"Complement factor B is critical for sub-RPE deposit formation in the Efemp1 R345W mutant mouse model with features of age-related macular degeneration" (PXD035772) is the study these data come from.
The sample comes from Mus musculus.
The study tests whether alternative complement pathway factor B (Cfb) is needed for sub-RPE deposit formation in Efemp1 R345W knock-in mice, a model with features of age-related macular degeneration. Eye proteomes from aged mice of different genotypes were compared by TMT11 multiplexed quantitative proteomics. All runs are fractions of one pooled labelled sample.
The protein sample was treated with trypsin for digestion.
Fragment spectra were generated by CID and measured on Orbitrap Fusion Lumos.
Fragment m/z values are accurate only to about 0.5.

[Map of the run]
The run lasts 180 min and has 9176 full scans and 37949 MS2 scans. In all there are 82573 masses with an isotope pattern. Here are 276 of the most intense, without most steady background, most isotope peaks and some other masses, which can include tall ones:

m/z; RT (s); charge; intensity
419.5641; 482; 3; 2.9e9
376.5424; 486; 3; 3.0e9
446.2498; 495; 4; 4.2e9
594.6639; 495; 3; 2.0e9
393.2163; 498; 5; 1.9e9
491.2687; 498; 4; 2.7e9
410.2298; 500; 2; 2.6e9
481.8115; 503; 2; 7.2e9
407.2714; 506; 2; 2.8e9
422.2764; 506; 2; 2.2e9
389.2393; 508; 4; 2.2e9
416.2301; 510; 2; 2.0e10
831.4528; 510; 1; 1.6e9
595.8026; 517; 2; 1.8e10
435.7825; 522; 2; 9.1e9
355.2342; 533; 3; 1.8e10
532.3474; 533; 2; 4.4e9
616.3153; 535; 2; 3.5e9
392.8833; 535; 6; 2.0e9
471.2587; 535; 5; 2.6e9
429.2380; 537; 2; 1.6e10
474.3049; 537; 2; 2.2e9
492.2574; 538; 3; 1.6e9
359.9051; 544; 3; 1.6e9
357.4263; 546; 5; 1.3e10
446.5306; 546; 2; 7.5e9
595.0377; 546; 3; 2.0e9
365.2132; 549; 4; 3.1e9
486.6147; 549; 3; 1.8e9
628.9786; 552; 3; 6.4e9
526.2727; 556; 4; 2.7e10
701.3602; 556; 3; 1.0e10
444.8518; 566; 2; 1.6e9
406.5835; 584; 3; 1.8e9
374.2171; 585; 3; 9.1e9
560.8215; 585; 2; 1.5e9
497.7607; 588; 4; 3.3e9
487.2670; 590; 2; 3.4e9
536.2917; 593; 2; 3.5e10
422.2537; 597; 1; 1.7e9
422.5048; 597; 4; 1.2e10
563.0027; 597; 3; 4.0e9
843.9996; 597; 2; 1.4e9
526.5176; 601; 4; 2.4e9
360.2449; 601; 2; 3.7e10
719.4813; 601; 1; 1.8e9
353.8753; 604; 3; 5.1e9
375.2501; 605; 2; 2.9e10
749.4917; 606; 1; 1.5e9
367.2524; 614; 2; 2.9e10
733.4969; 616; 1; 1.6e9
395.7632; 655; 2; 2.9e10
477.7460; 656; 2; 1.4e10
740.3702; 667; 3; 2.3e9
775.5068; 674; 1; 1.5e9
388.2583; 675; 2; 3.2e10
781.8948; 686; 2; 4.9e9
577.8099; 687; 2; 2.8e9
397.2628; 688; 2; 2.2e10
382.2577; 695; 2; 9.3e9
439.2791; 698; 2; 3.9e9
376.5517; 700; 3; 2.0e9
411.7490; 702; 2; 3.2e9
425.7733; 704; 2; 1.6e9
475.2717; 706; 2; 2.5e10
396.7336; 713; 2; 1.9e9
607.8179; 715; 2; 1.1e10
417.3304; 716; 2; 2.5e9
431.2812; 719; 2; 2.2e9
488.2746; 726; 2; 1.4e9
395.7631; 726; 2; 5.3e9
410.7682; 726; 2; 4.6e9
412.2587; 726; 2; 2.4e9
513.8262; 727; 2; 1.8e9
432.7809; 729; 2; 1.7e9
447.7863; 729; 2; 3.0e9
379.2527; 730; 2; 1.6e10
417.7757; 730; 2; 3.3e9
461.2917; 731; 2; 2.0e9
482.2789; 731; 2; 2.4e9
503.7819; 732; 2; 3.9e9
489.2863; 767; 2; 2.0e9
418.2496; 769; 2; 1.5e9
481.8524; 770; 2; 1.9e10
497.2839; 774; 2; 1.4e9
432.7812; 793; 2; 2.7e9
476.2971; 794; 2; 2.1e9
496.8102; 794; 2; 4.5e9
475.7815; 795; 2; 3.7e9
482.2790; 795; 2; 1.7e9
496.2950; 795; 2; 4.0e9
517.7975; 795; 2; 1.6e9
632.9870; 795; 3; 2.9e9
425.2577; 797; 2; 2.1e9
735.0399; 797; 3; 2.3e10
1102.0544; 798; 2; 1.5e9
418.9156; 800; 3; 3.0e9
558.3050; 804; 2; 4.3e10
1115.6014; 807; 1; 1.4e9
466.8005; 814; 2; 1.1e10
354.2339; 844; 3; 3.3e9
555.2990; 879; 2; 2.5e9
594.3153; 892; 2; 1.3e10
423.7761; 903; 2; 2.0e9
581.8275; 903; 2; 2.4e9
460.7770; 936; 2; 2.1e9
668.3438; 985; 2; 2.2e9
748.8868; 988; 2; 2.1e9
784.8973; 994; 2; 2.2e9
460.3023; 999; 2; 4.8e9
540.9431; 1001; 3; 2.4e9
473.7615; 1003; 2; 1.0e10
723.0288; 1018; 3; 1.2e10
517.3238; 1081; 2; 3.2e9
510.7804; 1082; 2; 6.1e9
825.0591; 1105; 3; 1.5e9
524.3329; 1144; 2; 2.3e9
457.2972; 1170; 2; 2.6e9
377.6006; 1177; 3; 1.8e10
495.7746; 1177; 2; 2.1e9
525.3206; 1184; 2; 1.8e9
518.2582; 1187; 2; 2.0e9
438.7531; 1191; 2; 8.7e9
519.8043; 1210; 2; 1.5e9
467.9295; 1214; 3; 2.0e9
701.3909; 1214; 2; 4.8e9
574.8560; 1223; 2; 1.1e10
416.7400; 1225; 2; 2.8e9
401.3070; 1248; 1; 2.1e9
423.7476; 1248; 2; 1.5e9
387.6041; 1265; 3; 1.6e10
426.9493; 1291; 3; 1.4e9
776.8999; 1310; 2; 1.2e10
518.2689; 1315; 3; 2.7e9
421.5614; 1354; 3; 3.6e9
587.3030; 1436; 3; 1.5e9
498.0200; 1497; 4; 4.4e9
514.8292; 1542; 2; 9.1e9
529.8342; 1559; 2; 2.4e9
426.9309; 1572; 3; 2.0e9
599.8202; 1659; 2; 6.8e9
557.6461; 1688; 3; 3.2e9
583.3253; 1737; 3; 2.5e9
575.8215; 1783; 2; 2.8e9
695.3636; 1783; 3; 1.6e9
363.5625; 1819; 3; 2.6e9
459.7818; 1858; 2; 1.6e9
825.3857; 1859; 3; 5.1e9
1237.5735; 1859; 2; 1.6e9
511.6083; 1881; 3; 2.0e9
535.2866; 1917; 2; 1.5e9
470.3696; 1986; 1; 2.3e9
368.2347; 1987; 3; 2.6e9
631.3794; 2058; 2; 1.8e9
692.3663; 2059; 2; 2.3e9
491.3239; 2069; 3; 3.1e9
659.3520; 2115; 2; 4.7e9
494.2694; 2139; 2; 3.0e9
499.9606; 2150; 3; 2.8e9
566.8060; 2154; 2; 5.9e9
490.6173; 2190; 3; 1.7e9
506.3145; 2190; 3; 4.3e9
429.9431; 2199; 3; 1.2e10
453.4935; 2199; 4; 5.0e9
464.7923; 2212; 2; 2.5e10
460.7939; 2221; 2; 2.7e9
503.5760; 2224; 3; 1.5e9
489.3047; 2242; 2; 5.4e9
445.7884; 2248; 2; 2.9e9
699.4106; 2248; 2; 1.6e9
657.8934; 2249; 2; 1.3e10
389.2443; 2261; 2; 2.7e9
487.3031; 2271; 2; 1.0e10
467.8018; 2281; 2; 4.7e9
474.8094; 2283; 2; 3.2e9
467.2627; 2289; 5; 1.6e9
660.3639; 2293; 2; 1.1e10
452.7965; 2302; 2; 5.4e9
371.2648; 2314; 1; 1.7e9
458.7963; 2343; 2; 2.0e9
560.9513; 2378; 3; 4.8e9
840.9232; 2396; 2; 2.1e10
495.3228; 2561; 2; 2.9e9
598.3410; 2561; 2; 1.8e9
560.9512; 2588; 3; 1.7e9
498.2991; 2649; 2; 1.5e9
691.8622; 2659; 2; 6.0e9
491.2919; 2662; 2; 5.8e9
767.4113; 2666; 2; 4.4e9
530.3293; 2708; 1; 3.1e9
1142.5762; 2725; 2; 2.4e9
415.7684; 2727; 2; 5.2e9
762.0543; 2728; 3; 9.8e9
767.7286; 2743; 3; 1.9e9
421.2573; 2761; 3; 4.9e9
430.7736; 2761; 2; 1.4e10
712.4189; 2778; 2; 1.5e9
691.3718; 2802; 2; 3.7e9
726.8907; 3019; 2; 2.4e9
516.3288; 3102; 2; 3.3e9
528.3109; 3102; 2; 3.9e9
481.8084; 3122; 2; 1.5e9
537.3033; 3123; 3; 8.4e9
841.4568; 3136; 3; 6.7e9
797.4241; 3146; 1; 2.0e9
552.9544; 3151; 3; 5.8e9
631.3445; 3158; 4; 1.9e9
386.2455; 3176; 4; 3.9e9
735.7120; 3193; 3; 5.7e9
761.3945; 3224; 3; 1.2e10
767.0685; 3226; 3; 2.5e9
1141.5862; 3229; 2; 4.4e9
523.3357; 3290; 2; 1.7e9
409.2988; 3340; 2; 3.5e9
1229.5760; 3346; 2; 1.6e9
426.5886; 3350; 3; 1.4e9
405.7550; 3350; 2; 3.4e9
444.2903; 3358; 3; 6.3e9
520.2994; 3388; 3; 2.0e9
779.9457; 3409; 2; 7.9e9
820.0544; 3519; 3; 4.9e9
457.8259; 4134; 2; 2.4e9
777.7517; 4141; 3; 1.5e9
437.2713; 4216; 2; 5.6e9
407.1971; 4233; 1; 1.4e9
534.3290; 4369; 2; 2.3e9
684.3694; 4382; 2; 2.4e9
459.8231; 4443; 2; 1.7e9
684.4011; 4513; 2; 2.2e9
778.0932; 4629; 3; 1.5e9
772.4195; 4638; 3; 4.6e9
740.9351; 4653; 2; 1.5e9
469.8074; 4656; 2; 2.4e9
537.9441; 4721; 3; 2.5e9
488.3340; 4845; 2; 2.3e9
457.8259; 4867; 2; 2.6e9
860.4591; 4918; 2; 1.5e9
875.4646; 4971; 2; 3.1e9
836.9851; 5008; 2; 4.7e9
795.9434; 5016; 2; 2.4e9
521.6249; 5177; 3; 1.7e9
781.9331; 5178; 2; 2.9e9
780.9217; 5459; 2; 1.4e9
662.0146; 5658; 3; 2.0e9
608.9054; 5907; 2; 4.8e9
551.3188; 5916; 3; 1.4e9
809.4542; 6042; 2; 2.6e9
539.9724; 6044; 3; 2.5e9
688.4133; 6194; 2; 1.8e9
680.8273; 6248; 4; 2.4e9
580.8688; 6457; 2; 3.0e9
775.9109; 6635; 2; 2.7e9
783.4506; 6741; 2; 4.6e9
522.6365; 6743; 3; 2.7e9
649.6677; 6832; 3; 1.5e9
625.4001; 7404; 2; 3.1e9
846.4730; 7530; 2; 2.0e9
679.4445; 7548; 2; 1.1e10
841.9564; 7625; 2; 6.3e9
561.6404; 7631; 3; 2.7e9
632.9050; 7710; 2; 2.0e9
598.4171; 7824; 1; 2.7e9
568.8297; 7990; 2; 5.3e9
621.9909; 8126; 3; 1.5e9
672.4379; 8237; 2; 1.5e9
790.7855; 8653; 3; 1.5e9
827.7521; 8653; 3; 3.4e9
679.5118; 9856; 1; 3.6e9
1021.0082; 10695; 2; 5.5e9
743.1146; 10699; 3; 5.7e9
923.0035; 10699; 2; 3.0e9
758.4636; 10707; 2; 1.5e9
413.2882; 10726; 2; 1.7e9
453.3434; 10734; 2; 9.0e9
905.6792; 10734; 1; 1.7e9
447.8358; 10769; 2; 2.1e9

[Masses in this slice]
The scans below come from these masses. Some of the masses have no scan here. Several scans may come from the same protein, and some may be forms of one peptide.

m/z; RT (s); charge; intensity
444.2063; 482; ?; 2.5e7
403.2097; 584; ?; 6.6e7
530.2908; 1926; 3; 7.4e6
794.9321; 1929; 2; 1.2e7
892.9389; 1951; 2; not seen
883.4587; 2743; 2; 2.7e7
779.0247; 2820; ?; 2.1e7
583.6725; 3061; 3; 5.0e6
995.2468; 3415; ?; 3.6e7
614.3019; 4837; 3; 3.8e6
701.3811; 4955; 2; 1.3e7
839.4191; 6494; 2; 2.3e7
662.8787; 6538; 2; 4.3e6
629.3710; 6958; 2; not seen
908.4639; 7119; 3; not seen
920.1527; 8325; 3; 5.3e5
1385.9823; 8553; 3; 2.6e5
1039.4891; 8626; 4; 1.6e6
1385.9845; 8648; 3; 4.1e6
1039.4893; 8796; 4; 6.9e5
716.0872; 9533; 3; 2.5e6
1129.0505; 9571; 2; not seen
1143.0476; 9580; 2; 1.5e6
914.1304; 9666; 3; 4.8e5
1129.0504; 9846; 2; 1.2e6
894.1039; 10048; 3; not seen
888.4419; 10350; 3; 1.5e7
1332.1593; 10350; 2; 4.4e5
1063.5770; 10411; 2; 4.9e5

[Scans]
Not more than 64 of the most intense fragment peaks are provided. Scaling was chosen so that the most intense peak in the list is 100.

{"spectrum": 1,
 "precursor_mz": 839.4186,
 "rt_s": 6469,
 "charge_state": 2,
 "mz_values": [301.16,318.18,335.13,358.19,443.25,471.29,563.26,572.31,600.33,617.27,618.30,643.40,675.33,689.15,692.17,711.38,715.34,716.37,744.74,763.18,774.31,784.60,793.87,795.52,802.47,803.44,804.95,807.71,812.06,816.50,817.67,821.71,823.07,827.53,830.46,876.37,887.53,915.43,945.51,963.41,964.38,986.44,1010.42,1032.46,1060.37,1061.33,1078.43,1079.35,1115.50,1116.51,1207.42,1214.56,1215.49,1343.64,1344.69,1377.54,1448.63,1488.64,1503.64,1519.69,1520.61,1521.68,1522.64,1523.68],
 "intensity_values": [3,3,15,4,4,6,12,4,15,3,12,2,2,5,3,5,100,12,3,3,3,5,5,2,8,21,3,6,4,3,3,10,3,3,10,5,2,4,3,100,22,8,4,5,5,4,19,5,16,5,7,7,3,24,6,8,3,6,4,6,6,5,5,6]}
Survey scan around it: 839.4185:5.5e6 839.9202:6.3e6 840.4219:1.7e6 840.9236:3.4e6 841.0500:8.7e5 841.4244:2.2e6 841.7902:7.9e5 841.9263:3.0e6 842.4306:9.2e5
Rank 1: [+229.1629]-AGLEN[+0.9840]SLAEVEC[+57.0215]R [0.99]
Source protein: Keratin, type I cytoskeletal 15 (Krt15, Q61414) (or a close relative)
Interpreted peaks:
301.16,b1
335.13,y2
358.19,b2
443.25,a3
471.29,b3
563.26,y4
572.31,a4
600.33,b4
692.17,y5
715.34,b5
716.37,b5 iso1
802.47,b6
830.46,prec-H2O 2+
876.37,y7
887.53,a7
915.43,b7
963.41,y8
964.38,y8 iso1
986.44,b8
1060.37,y9-H2O
1078.43,y9
1079.35,y9 iso1
1115.50,b9
1116.51,b9 iso1
1207.42,y10
1214.56,b10
1215.49,b10 iso1
1343.64,b11
1344.69,b11 iso1
1377.54,y12
1503.64,b12

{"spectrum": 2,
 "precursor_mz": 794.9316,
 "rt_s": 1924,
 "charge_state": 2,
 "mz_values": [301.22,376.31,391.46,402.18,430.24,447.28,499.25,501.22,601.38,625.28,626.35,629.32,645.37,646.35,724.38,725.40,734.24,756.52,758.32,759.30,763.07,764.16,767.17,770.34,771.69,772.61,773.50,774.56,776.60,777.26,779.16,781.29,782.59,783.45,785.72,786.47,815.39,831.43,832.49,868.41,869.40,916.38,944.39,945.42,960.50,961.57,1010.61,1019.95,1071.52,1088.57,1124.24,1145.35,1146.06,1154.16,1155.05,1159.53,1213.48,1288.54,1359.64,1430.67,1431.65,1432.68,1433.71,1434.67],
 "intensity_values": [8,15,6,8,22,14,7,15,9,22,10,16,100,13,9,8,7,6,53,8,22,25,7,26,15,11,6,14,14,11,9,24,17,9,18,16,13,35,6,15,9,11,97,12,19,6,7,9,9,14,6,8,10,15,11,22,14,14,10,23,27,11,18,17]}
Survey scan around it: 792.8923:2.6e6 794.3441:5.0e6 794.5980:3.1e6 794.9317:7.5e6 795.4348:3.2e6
Rank 1: [+229.1629]-AEAQEGEPTAK[+229.1629] [0.99]
Source protein: Peptidyl-prolyl cis-trans isomerase E (Ppie, Q9QZH3)
Interpreted peaks:
301.22,b1
376.31,y1
402.18,a2
430.24,b2
447.28,y2
501.22,b3
601.38,a4
629.32,b4
645.37,y4
646.35,y4 iso1
756.52,y5-H2O
758.32,b5
759.30,b5 iso1
774.56,y5
815.39,b6
831.43,y6
832.49,y6 iso1
916.38,a7
944.39,b7
945.42,b7 iso1
960.50,y7
961.57,y7 iso1
1071.52,y8-NH3
1088.57,y8
1159.53,y9
1213.48,b10
1288.54,y10

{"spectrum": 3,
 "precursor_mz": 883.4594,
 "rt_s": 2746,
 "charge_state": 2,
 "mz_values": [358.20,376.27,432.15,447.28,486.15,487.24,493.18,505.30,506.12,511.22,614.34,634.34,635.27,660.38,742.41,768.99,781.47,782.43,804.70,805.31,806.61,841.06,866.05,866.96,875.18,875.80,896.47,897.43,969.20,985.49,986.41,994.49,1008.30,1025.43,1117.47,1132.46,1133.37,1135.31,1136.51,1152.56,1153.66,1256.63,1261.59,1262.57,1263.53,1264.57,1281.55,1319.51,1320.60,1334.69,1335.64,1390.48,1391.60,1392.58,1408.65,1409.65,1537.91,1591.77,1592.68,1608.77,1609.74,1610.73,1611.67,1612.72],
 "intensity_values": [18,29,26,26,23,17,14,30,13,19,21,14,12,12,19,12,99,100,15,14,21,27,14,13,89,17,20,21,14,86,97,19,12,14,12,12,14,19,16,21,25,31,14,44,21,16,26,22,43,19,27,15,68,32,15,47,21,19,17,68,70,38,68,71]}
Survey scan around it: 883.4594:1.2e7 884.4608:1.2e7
Rank 1: [+229.1629]-QQQQQDFEEK[+229.1629] [0.99]
Source protein: Rab GTPase-binding effector protein 2 (Rabep2, Q91WG2)
Interpreted peaks:
358.20,b1
376.27,y1
486.15,b2
505.30,y2
506.12,y2 iso1
614.34,b3
634.34,y3
742.41,b4
781.47,y4
896.47,y5
985.49,b6
1132.46,b7
1152.56,y7
1261.59,b8
1408.65,y9

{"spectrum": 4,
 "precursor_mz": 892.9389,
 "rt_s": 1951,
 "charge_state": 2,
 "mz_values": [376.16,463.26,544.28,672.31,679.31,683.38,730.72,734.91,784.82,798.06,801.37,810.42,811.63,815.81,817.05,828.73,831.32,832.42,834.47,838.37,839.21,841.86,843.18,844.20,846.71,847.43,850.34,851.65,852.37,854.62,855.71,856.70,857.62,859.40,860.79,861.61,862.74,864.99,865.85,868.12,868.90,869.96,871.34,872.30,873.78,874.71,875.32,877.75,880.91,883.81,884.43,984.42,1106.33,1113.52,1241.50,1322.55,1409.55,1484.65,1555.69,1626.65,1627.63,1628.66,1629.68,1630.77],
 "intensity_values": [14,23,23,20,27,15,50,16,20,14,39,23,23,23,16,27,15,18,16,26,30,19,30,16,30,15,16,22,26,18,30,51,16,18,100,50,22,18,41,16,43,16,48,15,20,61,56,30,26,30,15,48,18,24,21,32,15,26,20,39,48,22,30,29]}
Rank 1: [+229.1629]-AGGEQESSMSESK[+229.1629] [0.99]
Source protein: NK-tumor recognition protein (Nktr, P30415)
Interpreted peaks:
376.16,y1
463.26,y2
544.28,b4
672.31,b5
679.31,y4
801.37,b6
810.42,y5
871.34,b7-NH3
872.30,b7-NH3 iso1
883.81,prec-H2O 2+
984.42,y7
1106.33,b9
1113.52,y8
1241.50,y9
1322.55,b11
1409.55,b12
1484.65,y12

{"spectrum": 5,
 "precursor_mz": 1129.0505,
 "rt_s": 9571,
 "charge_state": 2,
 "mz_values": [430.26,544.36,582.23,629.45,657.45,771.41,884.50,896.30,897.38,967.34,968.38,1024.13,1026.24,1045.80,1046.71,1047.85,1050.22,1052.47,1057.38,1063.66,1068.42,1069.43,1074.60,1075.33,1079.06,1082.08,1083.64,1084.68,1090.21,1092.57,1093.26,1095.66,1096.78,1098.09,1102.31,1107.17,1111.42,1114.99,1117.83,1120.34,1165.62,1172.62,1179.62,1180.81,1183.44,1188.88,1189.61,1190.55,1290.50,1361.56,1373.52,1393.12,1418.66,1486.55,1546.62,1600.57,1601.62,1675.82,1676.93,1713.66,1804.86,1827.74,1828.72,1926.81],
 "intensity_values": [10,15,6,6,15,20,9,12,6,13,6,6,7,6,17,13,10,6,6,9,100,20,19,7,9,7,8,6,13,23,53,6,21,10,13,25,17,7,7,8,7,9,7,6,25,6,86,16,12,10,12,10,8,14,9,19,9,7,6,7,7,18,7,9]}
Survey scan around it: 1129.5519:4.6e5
Rank 1: [+229.1629]-TVNLNLW[+3.9949]DTAGQEEYDR [0.90]
Source protein: Rho-related GTP-binding protein RhoG (Rhog, P84096)
Interpreted peaks:
430.26,b2
544.36,b3
582.23,y4
629.45,a4
657.45,b4
771.41,b5
884.50,b6
896.30,y7
897.38,y7 iso1
967.34,y8
968.38,y8 iso1
1068.42,y9
1069.43,y9 iso1
1074.60,b7
1172.62,b8-NH3
1183.44,y10
1189.61,b8
1190.55,b8 iso1
1290.50,b9
1361.56,b10
1373.52,y11
1418.66,b11
1486.55,y12
1546.62,b12
1600.57,y13
1601.62,y13 iso1
1675.82,b13
1676.93,b13 iso1
1713.66,y14
1804.86,b14
1827.74,y15
1828.72,y15 iso1
1926.81,y16

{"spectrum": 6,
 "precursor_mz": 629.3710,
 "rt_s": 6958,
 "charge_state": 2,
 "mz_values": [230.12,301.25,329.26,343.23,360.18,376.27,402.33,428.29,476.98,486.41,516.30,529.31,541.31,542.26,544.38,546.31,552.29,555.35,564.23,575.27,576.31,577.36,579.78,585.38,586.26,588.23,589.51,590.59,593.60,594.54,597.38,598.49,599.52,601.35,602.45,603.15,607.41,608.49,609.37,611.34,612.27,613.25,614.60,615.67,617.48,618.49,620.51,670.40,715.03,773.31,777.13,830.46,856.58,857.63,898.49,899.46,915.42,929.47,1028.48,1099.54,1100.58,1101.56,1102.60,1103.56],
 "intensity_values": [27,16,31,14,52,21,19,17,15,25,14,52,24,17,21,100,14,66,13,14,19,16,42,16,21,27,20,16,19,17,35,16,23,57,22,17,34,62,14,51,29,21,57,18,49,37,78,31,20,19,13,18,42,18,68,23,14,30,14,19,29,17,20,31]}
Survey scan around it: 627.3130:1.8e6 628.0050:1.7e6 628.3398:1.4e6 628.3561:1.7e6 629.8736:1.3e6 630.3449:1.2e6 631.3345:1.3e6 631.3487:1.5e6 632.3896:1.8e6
Rank 1: [+229.1629]-VVLEIDNAR [0.95]
Source protein: Keratin, type I cytoskeletal 15 (Krt15, Q61414) (or a close relative)
Interpreted peaks:
301.25,a1
329.26,b1
360.18,y3
428.29,b2
541.31,b3
588.23,y5
620.51,prec-H2O 2+
670.40,b4
830.46,y7
898.49,b6
899.46,b6 iso1
929.47,y8

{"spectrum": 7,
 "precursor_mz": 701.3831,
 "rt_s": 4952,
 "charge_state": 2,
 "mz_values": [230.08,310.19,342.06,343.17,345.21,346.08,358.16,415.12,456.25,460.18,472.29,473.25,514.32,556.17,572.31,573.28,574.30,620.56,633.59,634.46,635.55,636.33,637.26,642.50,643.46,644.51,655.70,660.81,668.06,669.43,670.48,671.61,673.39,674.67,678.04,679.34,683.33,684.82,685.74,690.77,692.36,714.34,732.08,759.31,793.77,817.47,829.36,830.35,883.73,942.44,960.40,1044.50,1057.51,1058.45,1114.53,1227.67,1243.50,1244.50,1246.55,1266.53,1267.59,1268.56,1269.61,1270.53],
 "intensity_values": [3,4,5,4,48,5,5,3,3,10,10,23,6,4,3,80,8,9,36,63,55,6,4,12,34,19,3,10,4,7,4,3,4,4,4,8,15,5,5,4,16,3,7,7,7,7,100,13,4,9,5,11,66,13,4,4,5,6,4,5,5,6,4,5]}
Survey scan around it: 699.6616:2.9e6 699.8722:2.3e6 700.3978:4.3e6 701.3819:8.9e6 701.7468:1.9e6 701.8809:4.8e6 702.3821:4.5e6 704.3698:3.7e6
Rank 1: [+229.1629]-QGVEADIN[+0.9840]GLR [0.99]
Source protein: Keratin, type I cytoskeletal 15 (Krt15, Q61414) (or a close relative)
Interpreted peaks:
345.21,y3
358.16,b1
415.12,b2
460.18,y4
514.32,b3
573.28,y5
574.30,y5 iso1
643.46,b4
692.36,prec-H2O 2+
714.34,b5
759.31,y7
829.36,b6
830.35,b6 iso1
942.44,b7
1044.50,y10
1057.51,b8
1058.45,b8 iso1
1114.53,b9
1227.67,b10

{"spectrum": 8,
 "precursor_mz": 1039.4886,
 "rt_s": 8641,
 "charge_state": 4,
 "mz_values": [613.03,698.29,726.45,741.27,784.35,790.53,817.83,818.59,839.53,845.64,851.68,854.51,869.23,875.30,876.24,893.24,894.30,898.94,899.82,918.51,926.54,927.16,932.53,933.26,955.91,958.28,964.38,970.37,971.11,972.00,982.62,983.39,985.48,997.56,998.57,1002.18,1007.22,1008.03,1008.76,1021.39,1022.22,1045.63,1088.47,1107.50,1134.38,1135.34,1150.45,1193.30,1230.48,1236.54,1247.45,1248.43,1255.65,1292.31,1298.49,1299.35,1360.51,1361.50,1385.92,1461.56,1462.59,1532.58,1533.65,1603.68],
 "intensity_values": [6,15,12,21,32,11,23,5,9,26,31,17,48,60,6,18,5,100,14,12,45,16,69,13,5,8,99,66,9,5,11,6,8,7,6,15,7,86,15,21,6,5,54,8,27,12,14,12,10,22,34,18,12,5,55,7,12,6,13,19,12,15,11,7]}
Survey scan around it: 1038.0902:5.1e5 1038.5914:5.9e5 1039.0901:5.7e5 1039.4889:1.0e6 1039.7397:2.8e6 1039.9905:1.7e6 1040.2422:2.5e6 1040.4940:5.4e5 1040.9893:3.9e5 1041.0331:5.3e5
Rank 1: [+229.1629]-RAAC[+57.0215]EQLHQQQQQQQEETTAATLLLQGEEEGEED [0.99]
Source protein: Transcriptional activator protein Pur-alpha (Pura, P42669)
Interpreted peaks:
726.45,b10 2+
784.35,b17 3+
790.53,b11 2+
817.83,b18 3+
851.68,b19 3+
854.51,b12 2+
875.30,b20 3+
893.24,y8
894.30,y8 iso1
898.94,b21 3+
918.51,b13 2+
932.53,b22 3+
970.37,b23 3+
982.62,b14 2+
1008.03,b24 3+
1021.39,y9
1022.22,y9 iso1
1088.47,b26 3+
1134.38,y10
1135.34,y10 iso1
1150.45,b28 3+
1193.30,b29 3+
1230.48,y11-NH3
1236.54,b30 3+
1247.45,y11
1248.43,y11 iso1
1298.49,b32 3+
1360.51,y12
1361.50,y12 iso1
1461.56,y13
1462.59,y13 iso1
1532.58,y14
1533.65,y14 iso1
1603.68,y15

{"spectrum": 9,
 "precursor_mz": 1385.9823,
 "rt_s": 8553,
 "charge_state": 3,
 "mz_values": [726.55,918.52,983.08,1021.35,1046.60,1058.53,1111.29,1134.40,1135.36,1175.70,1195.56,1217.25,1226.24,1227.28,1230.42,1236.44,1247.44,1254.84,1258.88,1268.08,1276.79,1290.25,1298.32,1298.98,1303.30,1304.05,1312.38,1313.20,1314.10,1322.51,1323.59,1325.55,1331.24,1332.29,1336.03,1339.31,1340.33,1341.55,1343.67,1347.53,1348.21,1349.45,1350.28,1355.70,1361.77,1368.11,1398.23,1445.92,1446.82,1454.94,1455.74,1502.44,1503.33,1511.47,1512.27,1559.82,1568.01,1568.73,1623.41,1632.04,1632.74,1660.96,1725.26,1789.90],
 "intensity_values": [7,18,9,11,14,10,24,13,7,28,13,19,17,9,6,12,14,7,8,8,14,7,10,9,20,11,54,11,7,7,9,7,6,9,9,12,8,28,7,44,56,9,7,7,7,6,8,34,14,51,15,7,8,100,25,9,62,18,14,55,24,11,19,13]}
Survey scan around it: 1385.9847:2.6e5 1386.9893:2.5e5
Rank 1: [+229.1629]-RAAC[+57.0215]EQLHQQQQQQQEETTAATLLLQGEEEGEED isolated at M+1 [0.65]; [+229.1629]-RAAC[+57.0215]EQLHQQQQQQ[+0.9840]QEETTAATLLLQGEEEGEED [0.05]; [+229.1629]-RAAC[+57.0215]EQLHQQQQQQQEETTAATLLLQ[+0.9840]GEEEGEED [0.05]
Source protein: Transcriptional activator protein Pur-alpha (Pura, P42669), if the peptide is right
Interpreted peaks for the first candidate:
726.55,b10 2+
918.52,b13 2+
1021.35,y9
1046.60,b15 2+
1058.53,b7
1111.29,b16 2+
1134.40,y10
1135.36,y10 iso1
1175.70,b17 2+
1195.56,b8
1217.25,b18-H2O 2+
1226.24,b18 2+
1236.44,b30 3+
1247.44,y11
1276.79,b19 2+
1303.30,b20-H2O 2+
1312.38,b20 2+
1323.59,b9
1341.55,b33 3+
1347.53,b21 2+
1398.23,b22 2+
1445.92,b23-H2O 2+
1454.94,b23 2+
1502.44,b24-H2O 2+
1511.47,b24 2+
1568.01,b25 2+
1632.04,b26 2+
1725.26,b28 2+ or y30-H2O 2+

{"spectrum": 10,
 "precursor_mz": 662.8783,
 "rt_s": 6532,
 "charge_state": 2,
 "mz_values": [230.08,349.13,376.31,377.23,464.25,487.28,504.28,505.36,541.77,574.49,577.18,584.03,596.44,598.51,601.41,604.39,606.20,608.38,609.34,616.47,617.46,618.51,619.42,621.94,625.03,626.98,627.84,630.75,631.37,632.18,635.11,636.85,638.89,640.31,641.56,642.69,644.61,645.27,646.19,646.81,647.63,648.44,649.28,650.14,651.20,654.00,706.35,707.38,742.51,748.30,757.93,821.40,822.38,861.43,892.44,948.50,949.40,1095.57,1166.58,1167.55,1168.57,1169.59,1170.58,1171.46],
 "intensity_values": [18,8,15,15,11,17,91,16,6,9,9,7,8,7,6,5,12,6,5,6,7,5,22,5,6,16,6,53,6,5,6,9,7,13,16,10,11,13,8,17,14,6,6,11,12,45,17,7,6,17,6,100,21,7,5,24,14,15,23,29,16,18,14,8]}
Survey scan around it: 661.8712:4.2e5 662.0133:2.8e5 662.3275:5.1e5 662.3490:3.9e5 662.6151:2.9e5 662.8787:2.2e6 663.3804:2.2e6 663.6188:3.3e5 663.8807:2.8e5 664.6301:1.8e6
Rank 1: [+229.1629]-FSLEDQK[+229.1629] [0.99]
Source protein: A-kinase anchor protein 9 (Akap9, Q70FJ1)
Interpreted peaks:
349.13,a1
376.31,y1
377.23,b1
464.25,b2
487.28,y2-NH3
504.28,y2
505.36,y2 iso1
601.41,y3-H2O
619.42,y3
654.00,prec-H2O 2+
706.35,b4
707.38,b4 iso1
748.30,y4
821.40,b5
822.38,b5 iso1
861.43,y5
948.50,y6

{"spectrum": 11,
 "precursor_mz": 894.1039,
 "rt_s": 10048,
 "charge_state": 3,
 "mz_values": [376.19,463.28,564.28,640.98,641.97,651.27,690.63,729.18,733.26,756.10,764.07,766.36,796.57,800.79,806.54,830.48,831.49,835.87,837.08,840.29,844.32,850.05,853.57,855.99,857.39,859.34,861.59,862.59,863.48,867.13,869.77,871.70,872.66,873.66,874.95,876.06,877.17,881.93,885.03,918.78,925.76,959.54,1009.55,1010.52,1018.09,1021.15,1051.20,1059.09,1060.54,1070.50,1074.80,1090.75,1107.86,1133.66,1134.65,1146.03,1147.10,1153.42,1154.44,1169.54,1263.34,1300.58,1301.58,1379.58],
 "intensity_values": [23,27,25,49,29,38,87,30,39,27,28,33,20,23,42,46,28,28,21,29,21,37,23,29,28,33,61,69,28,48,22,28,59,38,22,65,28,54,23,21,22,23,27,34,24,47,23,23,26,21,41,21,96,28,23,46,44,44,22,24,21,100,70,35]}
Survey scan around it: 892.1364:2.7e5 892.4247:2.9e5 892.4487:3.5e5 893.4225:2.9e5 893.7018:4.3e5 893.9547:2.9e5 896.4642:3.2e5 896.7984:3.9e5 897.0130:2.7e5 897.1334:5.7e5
Rank 1: [+229.1629]-LYQVQYEM[+15.9949]PLC[+57.0215]DQDSTSK[+229.1629] isolated at M+1 [0.80]; [+229.1629]-LYQVQ[+0.9840]YEM[+15.9949]PLC[+57.0215]DQDSTSK[+229.1629] [0.05]
Source protein: Synaptophysin-like protein 2 (Sypl2, O89104)
Interpreted peaks for the first candidate:
376.19,y1
463.28,y2
564.28,y3
651.27,y4
733.26,b4
756.10,b10 2+
764.07,y11 2+
766.36,y5
835.87,b11 2+
844.32,b5-NH3
861.59,b5
1009.55,y7
1153.42,b7
1154.44,b7 iso1
1169.54,y8
1300.58,b8
1301.58,b8 iso1
1379.58,y10

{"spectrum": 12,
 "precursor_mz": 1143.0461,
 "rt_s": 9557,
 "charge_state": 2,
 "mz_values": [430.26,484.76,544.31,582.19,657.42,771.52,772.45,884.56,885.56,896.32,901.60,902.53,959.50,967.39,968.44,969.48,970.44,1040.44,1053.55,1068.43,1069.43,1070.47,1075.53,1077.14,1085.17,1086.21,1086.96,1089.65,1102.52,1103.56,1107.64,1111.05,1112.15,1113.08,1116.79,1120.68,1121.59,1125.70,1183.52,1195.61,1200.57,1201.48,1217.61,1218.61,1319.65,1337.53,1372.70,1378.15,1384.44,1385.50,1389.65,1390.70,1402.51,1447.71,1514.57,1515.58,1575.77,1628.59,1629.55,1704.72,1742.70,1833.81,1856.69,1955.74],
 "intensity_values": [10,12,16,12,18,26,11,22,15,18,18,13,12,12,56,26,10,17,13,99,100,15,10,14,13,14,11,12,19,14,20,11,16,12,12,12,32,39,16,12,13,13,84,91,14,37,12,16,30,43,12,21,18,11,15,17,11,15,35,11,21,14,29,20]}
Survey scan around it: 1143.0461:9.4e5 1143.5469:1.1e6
Relative to scan 5, this peptide measures about 27.99 Da heavier. The peaks in common include that scan's b4, b5, b6, y4, y7, y8, y9 and y10. Moved by the same mass: scan 5's b7 to 1102.52, b8 to 1217.61, b10 to 1389.65, y12 to 1514.57, y13 to 1628.59.
Rank 1: [+229.1629]-TVNLNLW[+31.9898]DTAGQEEYDR [0.90]
Source protein: Rho-related GTP-binding protein RhoG (Rhog, P84096)
Interpreted peaks:
430.26,b2
544.31,b3
582.19,y4
657.42,b4
771.52,b5
772.45,b5 iso1
884.56,b6
885.56,b6 iso1
896.32,y7
967.39,y8
1068.43,y9
1102.52,b7
1103.56,b7 iso1
1183.52,y10
1200.57,b8-NH3
1217.61,b8
1372.70,b10-NH3
1389.65,b10
1514.57,y12
1515.58,y12 iso1
1628.59,y13

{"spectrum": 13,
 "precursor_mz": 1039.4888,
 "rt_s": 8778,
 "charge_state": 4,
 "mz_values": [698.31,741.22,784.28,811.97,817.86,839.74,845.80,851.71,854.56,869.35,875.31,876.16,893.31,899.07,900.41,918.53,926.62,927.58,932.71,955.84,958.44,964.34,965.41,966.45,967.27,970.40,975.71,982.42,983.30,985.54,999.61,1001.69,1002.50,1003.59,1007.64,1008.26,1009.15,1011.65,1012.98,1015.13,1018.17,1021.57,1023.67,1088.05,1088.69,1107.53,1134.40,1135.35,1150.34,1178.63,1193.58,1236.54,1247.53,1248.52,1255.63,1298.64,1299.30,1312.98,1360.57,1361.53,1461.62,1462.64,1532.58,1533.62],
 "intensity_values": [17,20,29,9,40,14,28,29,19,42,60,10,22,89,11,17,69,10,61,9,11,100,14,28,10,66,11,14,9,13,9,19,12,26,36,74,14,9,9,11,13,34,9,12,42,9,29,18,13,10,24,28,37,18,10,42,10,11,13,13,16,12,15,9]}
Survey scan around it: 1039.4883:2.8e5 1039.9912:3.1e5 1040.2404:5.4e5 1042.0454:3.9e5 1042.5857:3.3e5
The same precursor as scan 8, but 2 min later. The peaks in common include that scan's b32 3+, y8, y9, y10, y11, y12, y13 and y14.
Rank 1: [+229.1629]-RAAC[+57.0215]EQLHQQQQQQQEETTAATLLLQGEEEGEED [0.99]
Source protein: Transcriptional activator protein Pur-alpha (Pura, P42669)
Interpreted peaks:
817.86,b18 3+
854.56,b12 2+
875.31,b20 3+ or y8-H2O
893.31,y8
899.07,b21 3+
918.53,b13 2+
932.71,b22 3+
970.40,b23 3+
1021.57,y9
1134.40,y10
1135.35,y10 iso1
1178.63,b8-NH3
1247.53,y11
1248.52,y11 iso1
1298.64,b32 3+
1360.57,y12
1361.53,y12 iso1
1461.62,y13
1462.64,y13 iso1
1532.58,y14
1533.62,y14 iso1

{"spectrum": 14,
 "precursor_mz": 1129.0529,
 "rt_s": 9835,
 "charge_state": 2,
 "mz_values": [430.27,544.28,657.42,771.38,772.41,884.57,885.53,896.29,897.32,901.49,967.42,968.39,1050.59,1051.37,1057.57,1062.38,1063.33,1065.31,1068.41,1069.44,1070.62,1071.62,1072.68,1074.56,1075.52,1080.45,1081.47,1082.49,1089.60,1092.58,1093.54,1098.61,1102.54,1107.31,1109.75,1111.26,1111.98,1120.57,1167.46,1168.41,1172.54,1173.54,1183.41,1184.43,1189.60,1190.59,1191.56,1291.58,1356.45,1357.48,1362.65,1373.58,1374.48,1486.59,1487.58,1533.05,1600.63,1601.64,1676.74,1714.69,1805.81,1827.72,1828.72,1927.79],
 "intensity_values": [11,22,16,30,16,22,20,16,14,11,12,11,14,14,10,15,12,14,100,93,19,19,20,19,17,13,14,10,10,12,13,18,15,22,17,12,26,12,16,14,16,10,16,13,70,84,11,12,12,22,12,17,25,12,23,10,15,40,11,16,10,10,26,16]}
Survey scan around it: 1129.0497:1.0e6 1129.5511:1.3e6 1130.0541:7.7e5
Same precursor as scan 5, but 4 min later. Recurring here: that scan's y7, y8, y9, y10, y11, y12, y13 and y15.
Rank 1: [+229.1629]-TVNLNLW[+3.9949]DTAGQEEYDR [0.90]
Source protein: Rho-related GTP-binding protein RhoG (Rhog, P84096)
Interpreted peaks:
430.27,b2
544.28,b3
657.42,b4
771.38,b5
772.41,b5 iso1
884.57,b6
896.29,y7
967.42,y8
1051.37,y9-NH3
1057.57,b7-NH3
1068.41,y9
1074.56,b7
1172.54,b8-NH3
1173.54,b8-NH3 iso1
1183.41,y10
1184.43,y10 iso1
1189.60,b8
1356.45,y11-NH3
1373.58,y11
1486.59,y12
1600.63,y13
1827.72,y15

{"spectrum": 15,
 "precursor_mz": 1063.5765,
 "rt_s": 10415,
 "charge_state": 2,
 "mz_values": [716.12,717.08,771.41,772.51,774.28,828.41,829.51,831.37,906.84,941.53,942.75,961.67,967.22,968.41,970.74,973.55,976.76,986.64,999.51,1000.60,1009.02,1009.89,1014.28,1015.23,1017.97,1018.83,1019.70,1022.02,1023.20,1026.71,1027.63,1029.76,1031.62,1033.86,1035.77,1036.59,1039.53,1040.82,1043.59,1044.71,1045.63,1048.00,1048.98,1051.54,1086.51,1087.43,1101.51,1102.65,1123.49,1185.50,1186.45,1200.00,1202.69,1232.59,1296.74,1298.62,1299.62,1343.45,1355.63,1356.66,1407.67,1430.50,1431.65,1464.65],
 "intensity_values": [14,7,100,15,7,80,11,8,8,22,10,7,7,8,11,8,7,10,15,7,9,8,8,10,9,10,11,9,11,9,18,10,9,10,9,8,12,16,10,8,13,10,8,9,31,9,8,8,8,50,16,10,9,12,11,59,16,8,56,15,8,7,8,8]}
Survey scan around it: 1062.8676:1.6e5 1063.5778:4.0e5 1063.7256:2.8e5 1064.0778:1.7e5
Rank 1: [+42.0106]-AGAAPTTAFGQAVIGPPGSGK[+229.1629] [0.90]
Source protein: GPN-loop GTPase 2 (Gpn2, Q8VEJ1)
Interpreted peaks:
771.41,y6
772.51,y6 iso1
828.41,y7
829.51,y7 iso1
941.53,y8
1086.51,b12
1087.43,b12 iso1
1185.50,b13
1186.45,b13 iso1
1296.74,y12
1298.62,b14
1299.62,b14 iso1
1355.63,b15
1356.66,b15 iso1

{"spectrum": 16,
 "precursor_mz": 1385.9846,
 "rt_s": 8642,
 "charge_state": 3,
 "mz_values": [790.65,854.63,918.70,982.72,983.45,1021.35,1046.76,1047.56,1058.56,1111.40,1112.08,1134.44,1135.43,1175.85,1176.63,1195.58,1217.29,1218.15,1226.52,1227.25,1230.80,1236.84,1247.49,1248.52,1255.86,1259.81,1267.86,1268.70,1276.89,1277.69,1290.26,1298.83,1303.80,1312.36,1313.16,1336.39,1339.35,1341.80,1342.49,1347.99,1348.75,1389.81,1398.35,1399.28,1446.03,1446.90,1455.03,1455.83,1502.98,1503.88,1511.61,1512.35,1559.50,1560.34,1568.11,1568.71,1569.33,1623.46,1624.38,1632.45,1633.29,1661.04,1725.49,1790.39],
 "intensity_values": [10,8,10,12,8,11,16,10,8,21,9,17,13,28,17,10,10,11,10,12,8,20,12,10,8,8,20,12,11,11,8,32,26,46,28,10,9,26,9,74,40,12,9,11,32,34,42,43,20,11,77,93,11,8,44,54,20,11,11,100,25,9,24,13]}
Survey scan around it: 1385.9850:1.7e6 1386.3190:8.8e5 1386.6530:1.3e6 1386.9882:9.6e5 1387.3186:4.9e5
Rank 1: [+229.1629]-RAAC[+57.0215]EQLHQQQQQQQ[+0.9840]EETTAATLLLQGEEEGEED [0.15]; [+229.1629]-RAAC[+57.0215]EQLHQQQQQQ[+0.9840]QEETTAATLLLQGEEEGEED [0.15]; [+229.1629]-RAAC[+57.0215]EQLHQQQQQ[+0.9840]QQEETTAATLLLQGEEEGEED [0.15]; [+229.1629]-RAAC[+57.0215]EQLHQQQQ[+0.9840]QQQEETTAATLLLQGEEEGEED [0.10]
Source protein: Transcriptional activator protein Pur-alpha (Pura, P42669), if the peptide is right
Interpreted peaks for the first candidate:
790.65,b11 2+
854.63,b12 2+
918.70,b13 2+
982.72,b14 2+
1021.35,y9
1058.56,b7
1134.44,y10
1135.43,y10 iso1
1195.58,b8
1226.52,b18 2+
1236.84,b30 3+
1247.49,y11
1248.52,y11 iso1
1255.86,b31 3+
1298.83,b32 3+
1303.80,b20-H2O 2+
1312.36,b20 2+
1339.35,b21-H2O 2+
1341.80,b33 3+
1347.99,b21 2+
1389.81,b22-H2O 2+
1455.03,b23 2+
1502.98,b24-H2O 2+
1511.61,b24 2+
1559.50,b25-H2O 2+
1568.71,b25 2+
1623.46,b26-H2O 2+
1632.45,b26 2+
1661.04,b27 2+
1725.49,b28 2+

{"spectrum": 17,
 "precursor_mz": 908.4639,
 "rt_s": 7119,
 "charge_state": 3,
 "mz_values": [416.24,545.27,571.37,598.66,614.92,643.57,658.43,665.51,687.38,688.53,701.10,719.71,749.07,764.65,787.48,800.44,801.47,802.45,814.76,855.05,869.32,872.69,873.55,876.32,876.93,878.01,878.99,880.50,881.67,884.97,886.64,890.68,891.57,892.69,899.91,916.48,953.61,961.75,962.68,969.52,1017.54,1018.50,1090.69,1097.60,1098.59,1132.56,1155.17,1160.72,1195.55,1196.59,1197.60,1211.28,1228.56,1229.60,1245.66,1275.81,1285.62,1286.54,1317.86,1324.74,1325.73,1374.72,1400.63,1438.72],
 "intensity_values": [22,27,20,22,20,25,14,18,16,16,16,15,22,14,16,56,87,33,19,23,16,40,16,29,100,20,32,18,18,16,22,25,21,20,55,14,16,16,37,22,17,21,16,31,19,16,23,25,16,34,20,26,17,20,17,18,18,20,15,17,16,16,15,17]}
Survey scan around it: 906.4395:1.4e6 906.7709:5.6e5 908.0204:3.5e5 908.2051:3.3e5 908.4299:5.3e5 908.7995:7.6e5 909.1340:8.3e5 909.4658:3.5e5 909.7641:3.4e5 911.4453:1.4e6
Rank 1: [+229.1629]-QN[+0.9840]SQLPAQVQNGPSQEELEIQR [0.35]; [+229.1629]-Q[+0.9840]NSQLPAQVQNGPSQEELEIQR [0.30]; [+229.1629]-QNSQ[+0.9840]LPAQVQNGPSQEELEIQR [0.15]; [+229.1629]-QNSQLPAQVQN[+0.9840]GPSQEELEIQR [0.10]
Source protein: Protein enabled homolog (Enah, Q03173)
Interpreted peaks for the first candidate:
416.24,y3
545.27,y4
614.92,y10 2+
643.57,y11 2+
658.43,y5
764.65,y13 2+
787.48,y6
801.47,b5
802.45,b5 iso1
880.50,b6-H2O
916.48,y7
969.52,b7
1018.50,y18 2+
1097.60,b8
1098.59,b8 iso1
1196.59,b9
1197.60,b9 iso1
1211.28,b20 2+
1228.56,y10
1285.62,y11
1324.74,b10
1325.73,b10 iso1
1438.72,b11

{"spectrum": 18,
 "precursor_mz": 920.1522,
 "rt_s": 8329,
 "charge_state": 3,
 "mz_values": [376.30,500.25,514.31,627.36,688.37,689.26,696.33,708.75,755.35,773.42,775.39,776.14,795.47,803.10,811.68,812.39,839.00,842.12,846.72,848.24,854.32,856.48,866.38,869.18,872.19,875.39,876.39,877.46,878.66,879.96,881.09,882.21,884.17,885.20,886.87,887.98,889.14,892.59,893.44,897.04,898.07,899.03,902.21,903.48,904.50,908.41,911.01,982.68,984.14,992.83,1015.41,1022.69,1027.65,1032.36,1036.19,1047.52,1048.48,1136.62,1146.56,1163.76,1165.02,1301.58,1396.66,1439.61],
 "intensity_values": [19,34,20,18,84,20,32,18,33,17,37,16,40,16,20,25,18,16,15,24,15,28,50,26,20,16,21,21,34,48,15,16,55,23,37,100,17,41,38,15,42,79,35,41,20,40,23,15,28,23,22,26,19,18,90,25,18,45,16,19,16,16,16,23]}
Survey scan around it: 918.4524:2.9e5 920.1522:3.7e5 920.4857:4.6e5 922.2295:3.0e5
Rank 1: [+229.1629]-GNVPVVLNNPYSENEQSPASGK[+229.1629] [0.99]
Source protein: Nitric oxide synthase 1 (Nos1, Q9Z0J4)
Interpreted peaks:
376.30,y1
500.25,b3
688.37,y5
689.26,y5 iso1
696.33,b5
775.39,y6
795.47,b6
812.39,y13 2+
869.18,y14 2+
903.48,y7
904.50,y7 iso1
908.41,b7
982.68,y16 2+
1022.69,b8
1032.36,y17 2+ or y8
1036.19,b17 2+
1136.62,b9
1146.56,y9
1163.76,b20 2+
1396.66,b11

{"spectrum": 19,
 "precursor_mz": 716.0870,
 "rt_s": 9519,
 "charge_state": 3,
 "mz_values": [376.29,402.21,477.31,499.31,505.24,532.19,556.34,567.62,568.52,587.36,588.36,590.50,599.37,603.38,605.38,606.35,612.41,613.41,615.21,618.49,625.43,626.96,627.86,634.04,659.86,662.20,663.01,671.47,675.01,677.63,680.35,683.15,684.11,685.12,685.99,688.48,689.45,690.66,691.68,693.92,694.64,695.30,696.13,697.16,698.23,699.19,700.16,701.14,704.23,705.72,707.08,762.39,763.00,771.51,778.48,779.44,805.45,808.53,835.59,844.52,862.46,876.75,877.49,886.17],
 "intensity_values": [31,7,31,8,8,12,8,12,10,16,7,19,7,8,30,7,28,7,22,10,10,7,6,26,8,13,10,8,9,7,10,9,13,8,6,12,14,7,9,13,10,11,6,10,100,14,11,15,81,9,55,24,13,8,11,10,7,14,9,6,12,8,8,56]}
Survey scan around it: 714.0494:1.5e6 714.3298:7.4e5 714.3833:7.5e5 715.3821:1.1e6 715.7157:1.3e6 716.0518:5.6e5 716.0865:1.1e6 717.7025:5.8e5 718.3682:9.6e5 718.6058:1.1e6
Rank 1: [+229.1629]-GLVLPVGGSSTSGSLQTK[+229.1629] [0.90]
Source protein: Mediator of RNA polymerase II transcription subunit 25 (Med25, Q8VCB2)
Interpreted peaks:
376.29,y1
477.31,y2
499.31,b3
587.36,y3-H2O
590.50,b11-H2O 2+
599.37,b11 2+
605.38,y3
606.35,y3 iso1
612.41,b4
613.41,b4 iso1
634.04,b12-H2O 2+
671.47,b13 2+
771.51,b15 2+
805.45,y5
808.53,b6
835.59,b16 2+
844.52,y6-H2O
862.46,y6
886.17,b17 2+

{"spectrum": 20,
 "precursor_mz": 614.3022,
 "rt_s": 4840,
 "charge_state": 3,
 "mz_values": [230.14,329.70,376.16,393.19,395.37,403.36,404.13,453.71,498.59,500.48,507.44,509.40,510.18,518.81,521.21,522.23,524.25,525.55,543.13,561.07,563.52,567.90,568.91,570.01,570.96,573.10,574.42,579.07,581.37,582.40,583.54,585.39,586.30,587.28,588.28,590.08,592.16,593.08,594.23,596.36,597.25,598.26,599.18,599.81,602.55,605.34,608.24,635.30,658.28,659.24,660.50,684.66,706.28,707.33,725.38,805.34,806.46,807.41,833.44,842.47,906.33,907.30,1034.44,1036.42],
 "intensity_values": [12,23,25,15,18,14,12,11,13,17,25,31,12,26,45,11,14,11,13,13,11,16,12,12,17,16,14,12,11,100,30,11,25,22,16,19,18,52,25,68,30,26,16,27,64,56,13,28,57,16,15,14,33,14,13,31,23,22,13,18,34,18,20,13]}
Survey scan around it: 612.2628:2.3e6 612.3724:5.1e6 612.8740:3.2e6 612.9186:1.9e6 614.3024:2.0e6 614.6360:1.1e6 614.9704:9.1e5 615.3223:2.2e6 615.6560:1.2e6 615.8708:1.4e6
Rank 1: [+229.1629]-YNQATQTFHQW[+31.9898]R [0.90]
Source protein: Protein enabled homolog (Enah, Q03173)
Interpreted peaks:
329.70,y4 2+
376.16,y2-NH3
393.19,y2 or b1
453.71,y6 2+
518.81,b7 2+
521.21,y3
522.23,y3 iso1
635.30,b3
658.28,y4
659.24,y4 iso1
706.28,b4
707.33,b4 iso1
805.34,y5
906.33,y6
907.30,y6 iso1
1034.44,y7
1036.42,b7

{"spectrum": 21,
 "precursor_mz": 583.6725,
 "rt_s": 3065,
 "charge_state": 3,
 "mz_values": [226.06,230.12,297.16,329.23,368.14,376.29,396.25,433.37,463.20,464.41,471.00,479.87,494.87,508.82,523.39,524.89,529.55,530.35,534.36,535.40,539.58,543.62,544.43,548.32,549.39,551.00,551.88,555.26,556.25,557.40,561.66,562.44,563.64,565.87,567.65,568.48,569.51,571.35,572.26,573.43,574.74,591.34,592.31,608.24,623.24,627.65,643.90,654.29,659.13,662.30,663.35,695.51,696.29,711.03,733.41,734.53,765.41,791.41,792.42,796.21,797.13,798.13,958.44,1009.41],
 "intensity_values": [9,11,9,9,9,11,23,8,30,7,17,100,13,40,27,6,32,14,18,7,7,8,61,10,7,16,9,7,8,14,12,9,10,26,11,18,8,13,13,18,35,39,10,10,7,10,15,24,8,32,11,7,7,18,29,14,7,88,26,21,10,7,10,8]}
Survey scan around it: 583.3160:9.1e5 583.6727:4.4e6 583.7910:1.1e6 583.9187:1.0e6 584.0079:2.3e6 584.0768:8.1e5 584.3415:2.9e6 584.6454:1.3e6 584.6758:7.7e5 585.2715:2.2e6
Rank 1: [+229.1629]-VPVEHPQAAGASK[+229.1629] [0.99]
Source protein: Leucine-rich repeat and WD repeat-containing protein 1 (LRWD1, Q8BUI3)
Interpreted peaks:
329.23,b1
376.29,y1
396.25,b5 2+
463.20,y2
479.87,y8 2+
508.82,b7 2+
534.36,y3
535.40,y3 iso1
544.43,b8 2+
548.32,y9 2+
591.34,y4
592.31,y4 iso1
608.24,b10 2+
643.90,b11 2+
654.29,b4
662.30,y5 or y11 2+
711.03,y12 2+
733.41,y6
734.53,y6 iso1
791.41,b5
792.42,b5 iso1
958.44,y8

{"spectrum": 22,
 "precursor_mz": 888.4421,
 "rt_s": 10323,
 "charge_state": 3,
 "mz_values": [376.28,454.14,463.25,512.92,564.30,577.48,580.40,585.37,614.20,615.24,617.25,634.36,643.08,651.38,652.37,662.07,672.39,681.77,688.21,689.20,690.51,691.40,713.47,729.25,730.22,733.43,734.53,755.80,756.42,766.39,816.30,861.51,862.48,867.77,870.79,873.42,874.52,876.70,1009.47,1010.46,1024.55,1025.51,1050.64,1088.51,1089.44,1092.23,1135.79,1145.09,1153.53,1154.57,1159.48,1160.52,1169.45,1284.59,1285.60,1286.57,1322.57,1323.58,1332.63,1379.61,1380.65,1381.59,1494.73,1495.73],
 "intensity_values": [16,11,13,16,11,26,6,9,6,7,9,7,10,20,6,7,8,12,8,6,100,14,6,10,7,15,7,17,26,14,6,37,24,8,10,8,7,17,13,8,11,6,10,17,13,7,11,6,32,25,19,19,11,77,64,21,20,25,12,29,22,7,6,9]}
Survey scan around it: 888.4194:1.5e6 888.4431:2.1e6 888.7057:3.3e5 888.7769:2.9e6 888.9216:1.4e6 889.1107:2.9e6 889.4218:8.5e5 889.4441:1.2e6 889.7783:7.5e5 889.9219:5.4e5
Rank 1: [+229.1629]-LYQVQYEMPLC[+57.0215]DQDSTSK[+229.1629] [0.99]
Source protein: Synaptophysin-like protein 2 (Sypl2, O89104)
Interpreted peaks:
376.28,y1
463.25,y2
512.92,b6 2+
564.30,y3
577.48,b7 2+
585.37,y8 2+
617.25,b3-NH3
651.38,y4
652.37,y4 iso1
690.51,y10 2+
733.43,b4
734.53,b4 iso1
755.80,y11 2+
766.39,y5
861.51,b5
862.48,b5 iso1
1009.47,y7
1010.46,y7 iso1
1024.55,b6
1025.51,b6 iso1
1050.64,b15 2+
1092.23,b16-H2O 2+
1153.53,b7
1154.57,b7 iso1
1169.45,y8
1284.59,b8
1285.60,b8 iso1
1379.61,y10
1380.65,y10 iso1
1494.73,b10

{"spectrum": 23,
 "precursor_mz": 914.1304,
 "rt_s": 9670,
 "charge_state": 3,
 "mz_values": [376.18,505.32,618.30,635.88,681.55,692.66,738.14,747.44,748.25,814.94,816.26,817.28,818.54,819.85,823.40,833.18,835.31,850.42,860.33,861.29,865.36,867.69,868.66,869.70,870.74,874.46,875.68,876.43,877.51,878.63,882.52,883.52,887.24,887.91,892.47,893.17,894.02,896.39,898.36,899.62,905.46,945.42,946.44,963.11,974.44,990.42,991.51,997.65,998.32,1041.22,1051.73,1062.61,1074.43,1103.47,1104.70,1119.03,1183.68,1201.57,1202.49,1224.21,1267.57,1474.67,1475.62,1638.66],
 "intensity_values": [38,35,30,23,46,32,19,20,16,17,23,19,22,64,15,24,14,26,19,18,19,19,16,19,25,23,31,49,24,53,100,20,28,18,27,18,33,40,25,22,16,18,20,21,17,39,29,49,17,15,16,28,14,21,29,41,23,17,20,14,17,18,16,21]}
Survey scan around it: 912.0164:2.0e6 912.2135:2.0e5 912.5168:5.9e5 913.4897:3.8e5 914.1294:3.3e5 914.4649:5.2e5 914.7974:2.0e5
Rank 1: [+229.1629]-ETEDLQQQC[+57.0215]LYLNEEIEK[+229.1629] [0.99]
Source protein: A-kinase anchor protein 9 (Akap9, Q70FJ1)
Interpreted peaks:
376.18,y1
505.32,y2
618.30,y3
681.55,b9 2+
747.44,y4
819.85,b11 2+
875.68,b12 2+
876.43,y5
877.51,y5 iso1
898.36,y12 2+
945.42,b6
990.42,y6
991.51,y6 iso1
997.65,b14 2+
1103.47,y7
1119.03,b16 2+
1201.57,b8
1474.67,b10
1475.62,b10 iso1

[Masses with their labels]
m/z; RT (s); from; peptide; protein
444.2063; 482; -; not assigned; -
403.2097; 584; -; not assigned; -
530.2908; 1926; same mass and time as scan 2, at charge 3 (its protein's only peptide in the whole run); [+229.1629]-AEAQEGEPTAK[+229.1629]; Ppie (rests on one peptide)
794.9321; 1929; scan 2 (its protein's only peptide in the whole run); [+229.1629]-AEAQEGEPTAK[+229.1629]; Ppie (rests on one peptide)
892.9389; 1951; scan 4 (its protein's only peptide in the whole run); [+229.1629]-AGGEQESSMSESK[+229.1629]; Nktr (rests on one peptide)
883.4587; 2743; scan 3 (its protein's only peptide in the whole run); [+229.1629]-QQQQQDFEEK[+229.1629]; Rabep2 (rests on one peptide)
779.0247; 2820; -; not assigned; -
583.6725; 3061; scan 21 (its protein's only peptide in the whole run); [+229.1629]-VPVEHPQAAGASK[+229.1629]; LRWD1 (rests on one peptide)
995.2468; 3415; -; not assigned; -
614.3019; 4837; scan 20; [+229.1629]-YNQATQTFHQW[+31.9898]R; Enah
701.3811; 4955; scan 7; [+229.1629]-QGVEADIN[+0.9840]GLR; Krt15 (or a close relative)
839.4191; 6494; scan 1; [+229.1629]-AGLEN[+0.9840]SLAEVEC[+57.0215]R; Krt15 (or a close relative)
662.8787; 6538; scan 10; [+229.1629]-FSLEDQK[+229.1629]; Akap9
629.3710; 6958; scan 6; [+229.1629]-VVLEIDNAR; Krt15 (or a close relative)
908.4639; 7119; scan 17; [+229.1629]-QN[+0.9840]SQLPAQVQNGPSQEELEIQR (site uncertain); Enah
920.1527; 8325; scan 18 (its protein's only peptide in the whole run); [+229.1629]-GNVPVVLNNPYSENEQSPASGK[+229.1629]; Nos1 (rests on one peptide)
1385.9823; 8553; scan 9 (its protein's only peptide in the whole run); [+229.1629]-RAAC[+57.0215]EQLHQQQQQQQEETTAATLLLQGEEEGEED isolated at M+1 (uncertain); Pura, if the peptide is right (rests on one peptide)
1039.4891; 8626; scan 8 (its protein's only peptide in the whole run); [+229.1629]-RAAC[+57.0215]EQLHQQQQQQQEETTAATLLLQGEEEGEED; Pura (rests on one peptide)
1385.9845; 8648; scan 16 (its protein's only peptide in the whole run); [+229.1629]-RAAC[+57.0215]EQLHQQQQQQQ[+0.9840]EETTAATLLLQGEEEGEED (only a guess); Pura, if the peptide is right (rests on one peptide)
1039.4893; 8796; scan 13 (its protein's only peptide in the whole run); [+229.1629]-RAAC[+57.0215]EQLHQQQQQQQEETTAATLLLQGEEEGEED; Pura (rests on one peptide)
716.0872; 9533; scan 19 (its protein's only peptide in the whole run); [+229.1629]-GLVLPVGGSSTSGSLQTK[+229.1629]; Med25 (rests on one peptide)
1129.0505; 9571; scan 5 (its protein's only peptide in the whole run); [+229.1629]-TVNLNLW[+3.9949]DTAGQEEYDR; Rhog (rests on one peptide)
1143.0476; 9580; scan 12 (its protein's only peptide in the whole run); [+229.1629]-TVNLNLW[+31.9898]DTAGQEEYDR; Rhog (rests on one peptide)
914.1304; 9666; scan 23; [+229.1629]-ETEDLQQQC[+57.0215]LYLNEEIEK[+229.1629]; Akap9
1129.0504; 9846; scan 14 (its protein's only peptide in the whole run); [+229.1629]-TVNLNLW[+3.9949]DTAGQEEYDR; Rhog (rests on one peptide)
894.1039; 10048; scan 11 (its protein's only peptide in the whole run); [+229.1629]-LYQVQYEM[+15.9949]PLC[+57.0215]DQDSTSK[+229.1629] isolated at M+1 (uncertain); Sypl2 (rests on one peptide)
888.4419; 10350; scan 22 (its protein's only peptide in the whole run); [+229.1629]-LYQVQYEMPLC[+57.0215]DQDSTSK[+229.1629]; Sypl2 (rests on one peptide)
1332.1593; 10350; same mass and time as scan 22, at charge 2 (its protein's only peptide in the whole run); [+229.1629]-LYQVQYEMPLC[+57.0215]DQDSTSK[+229.1629]; Sypl2 (rests on one peptide)
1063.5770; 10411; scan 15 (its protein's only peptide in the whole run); [+42.0106]-AGAAPTTAFGQAVIGPPGSGK[+229.1629]; Gpn2 (rests on one peptide)

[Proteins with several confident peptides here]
- Scans 1, 6 and 7: 3 peptides of Keratin, type I cytoskeletal 15 (Krt15, Q61414). These scans cover residues 170-178, 196-206 and 337-349 of its 452 residues.
- Scans 10 and 23: 2 peptides of A-kinase anchor protein 9 (Akap9, Q70FJ1). These scans cover residues 807-824 and 3138-3144 of its 3797 residues.
- Scans 17 and 20: 2 peptides of Protein enabled homolog (Enah, Q03173). These scans cover residues 70-81 and 142-163 of its 802 residues.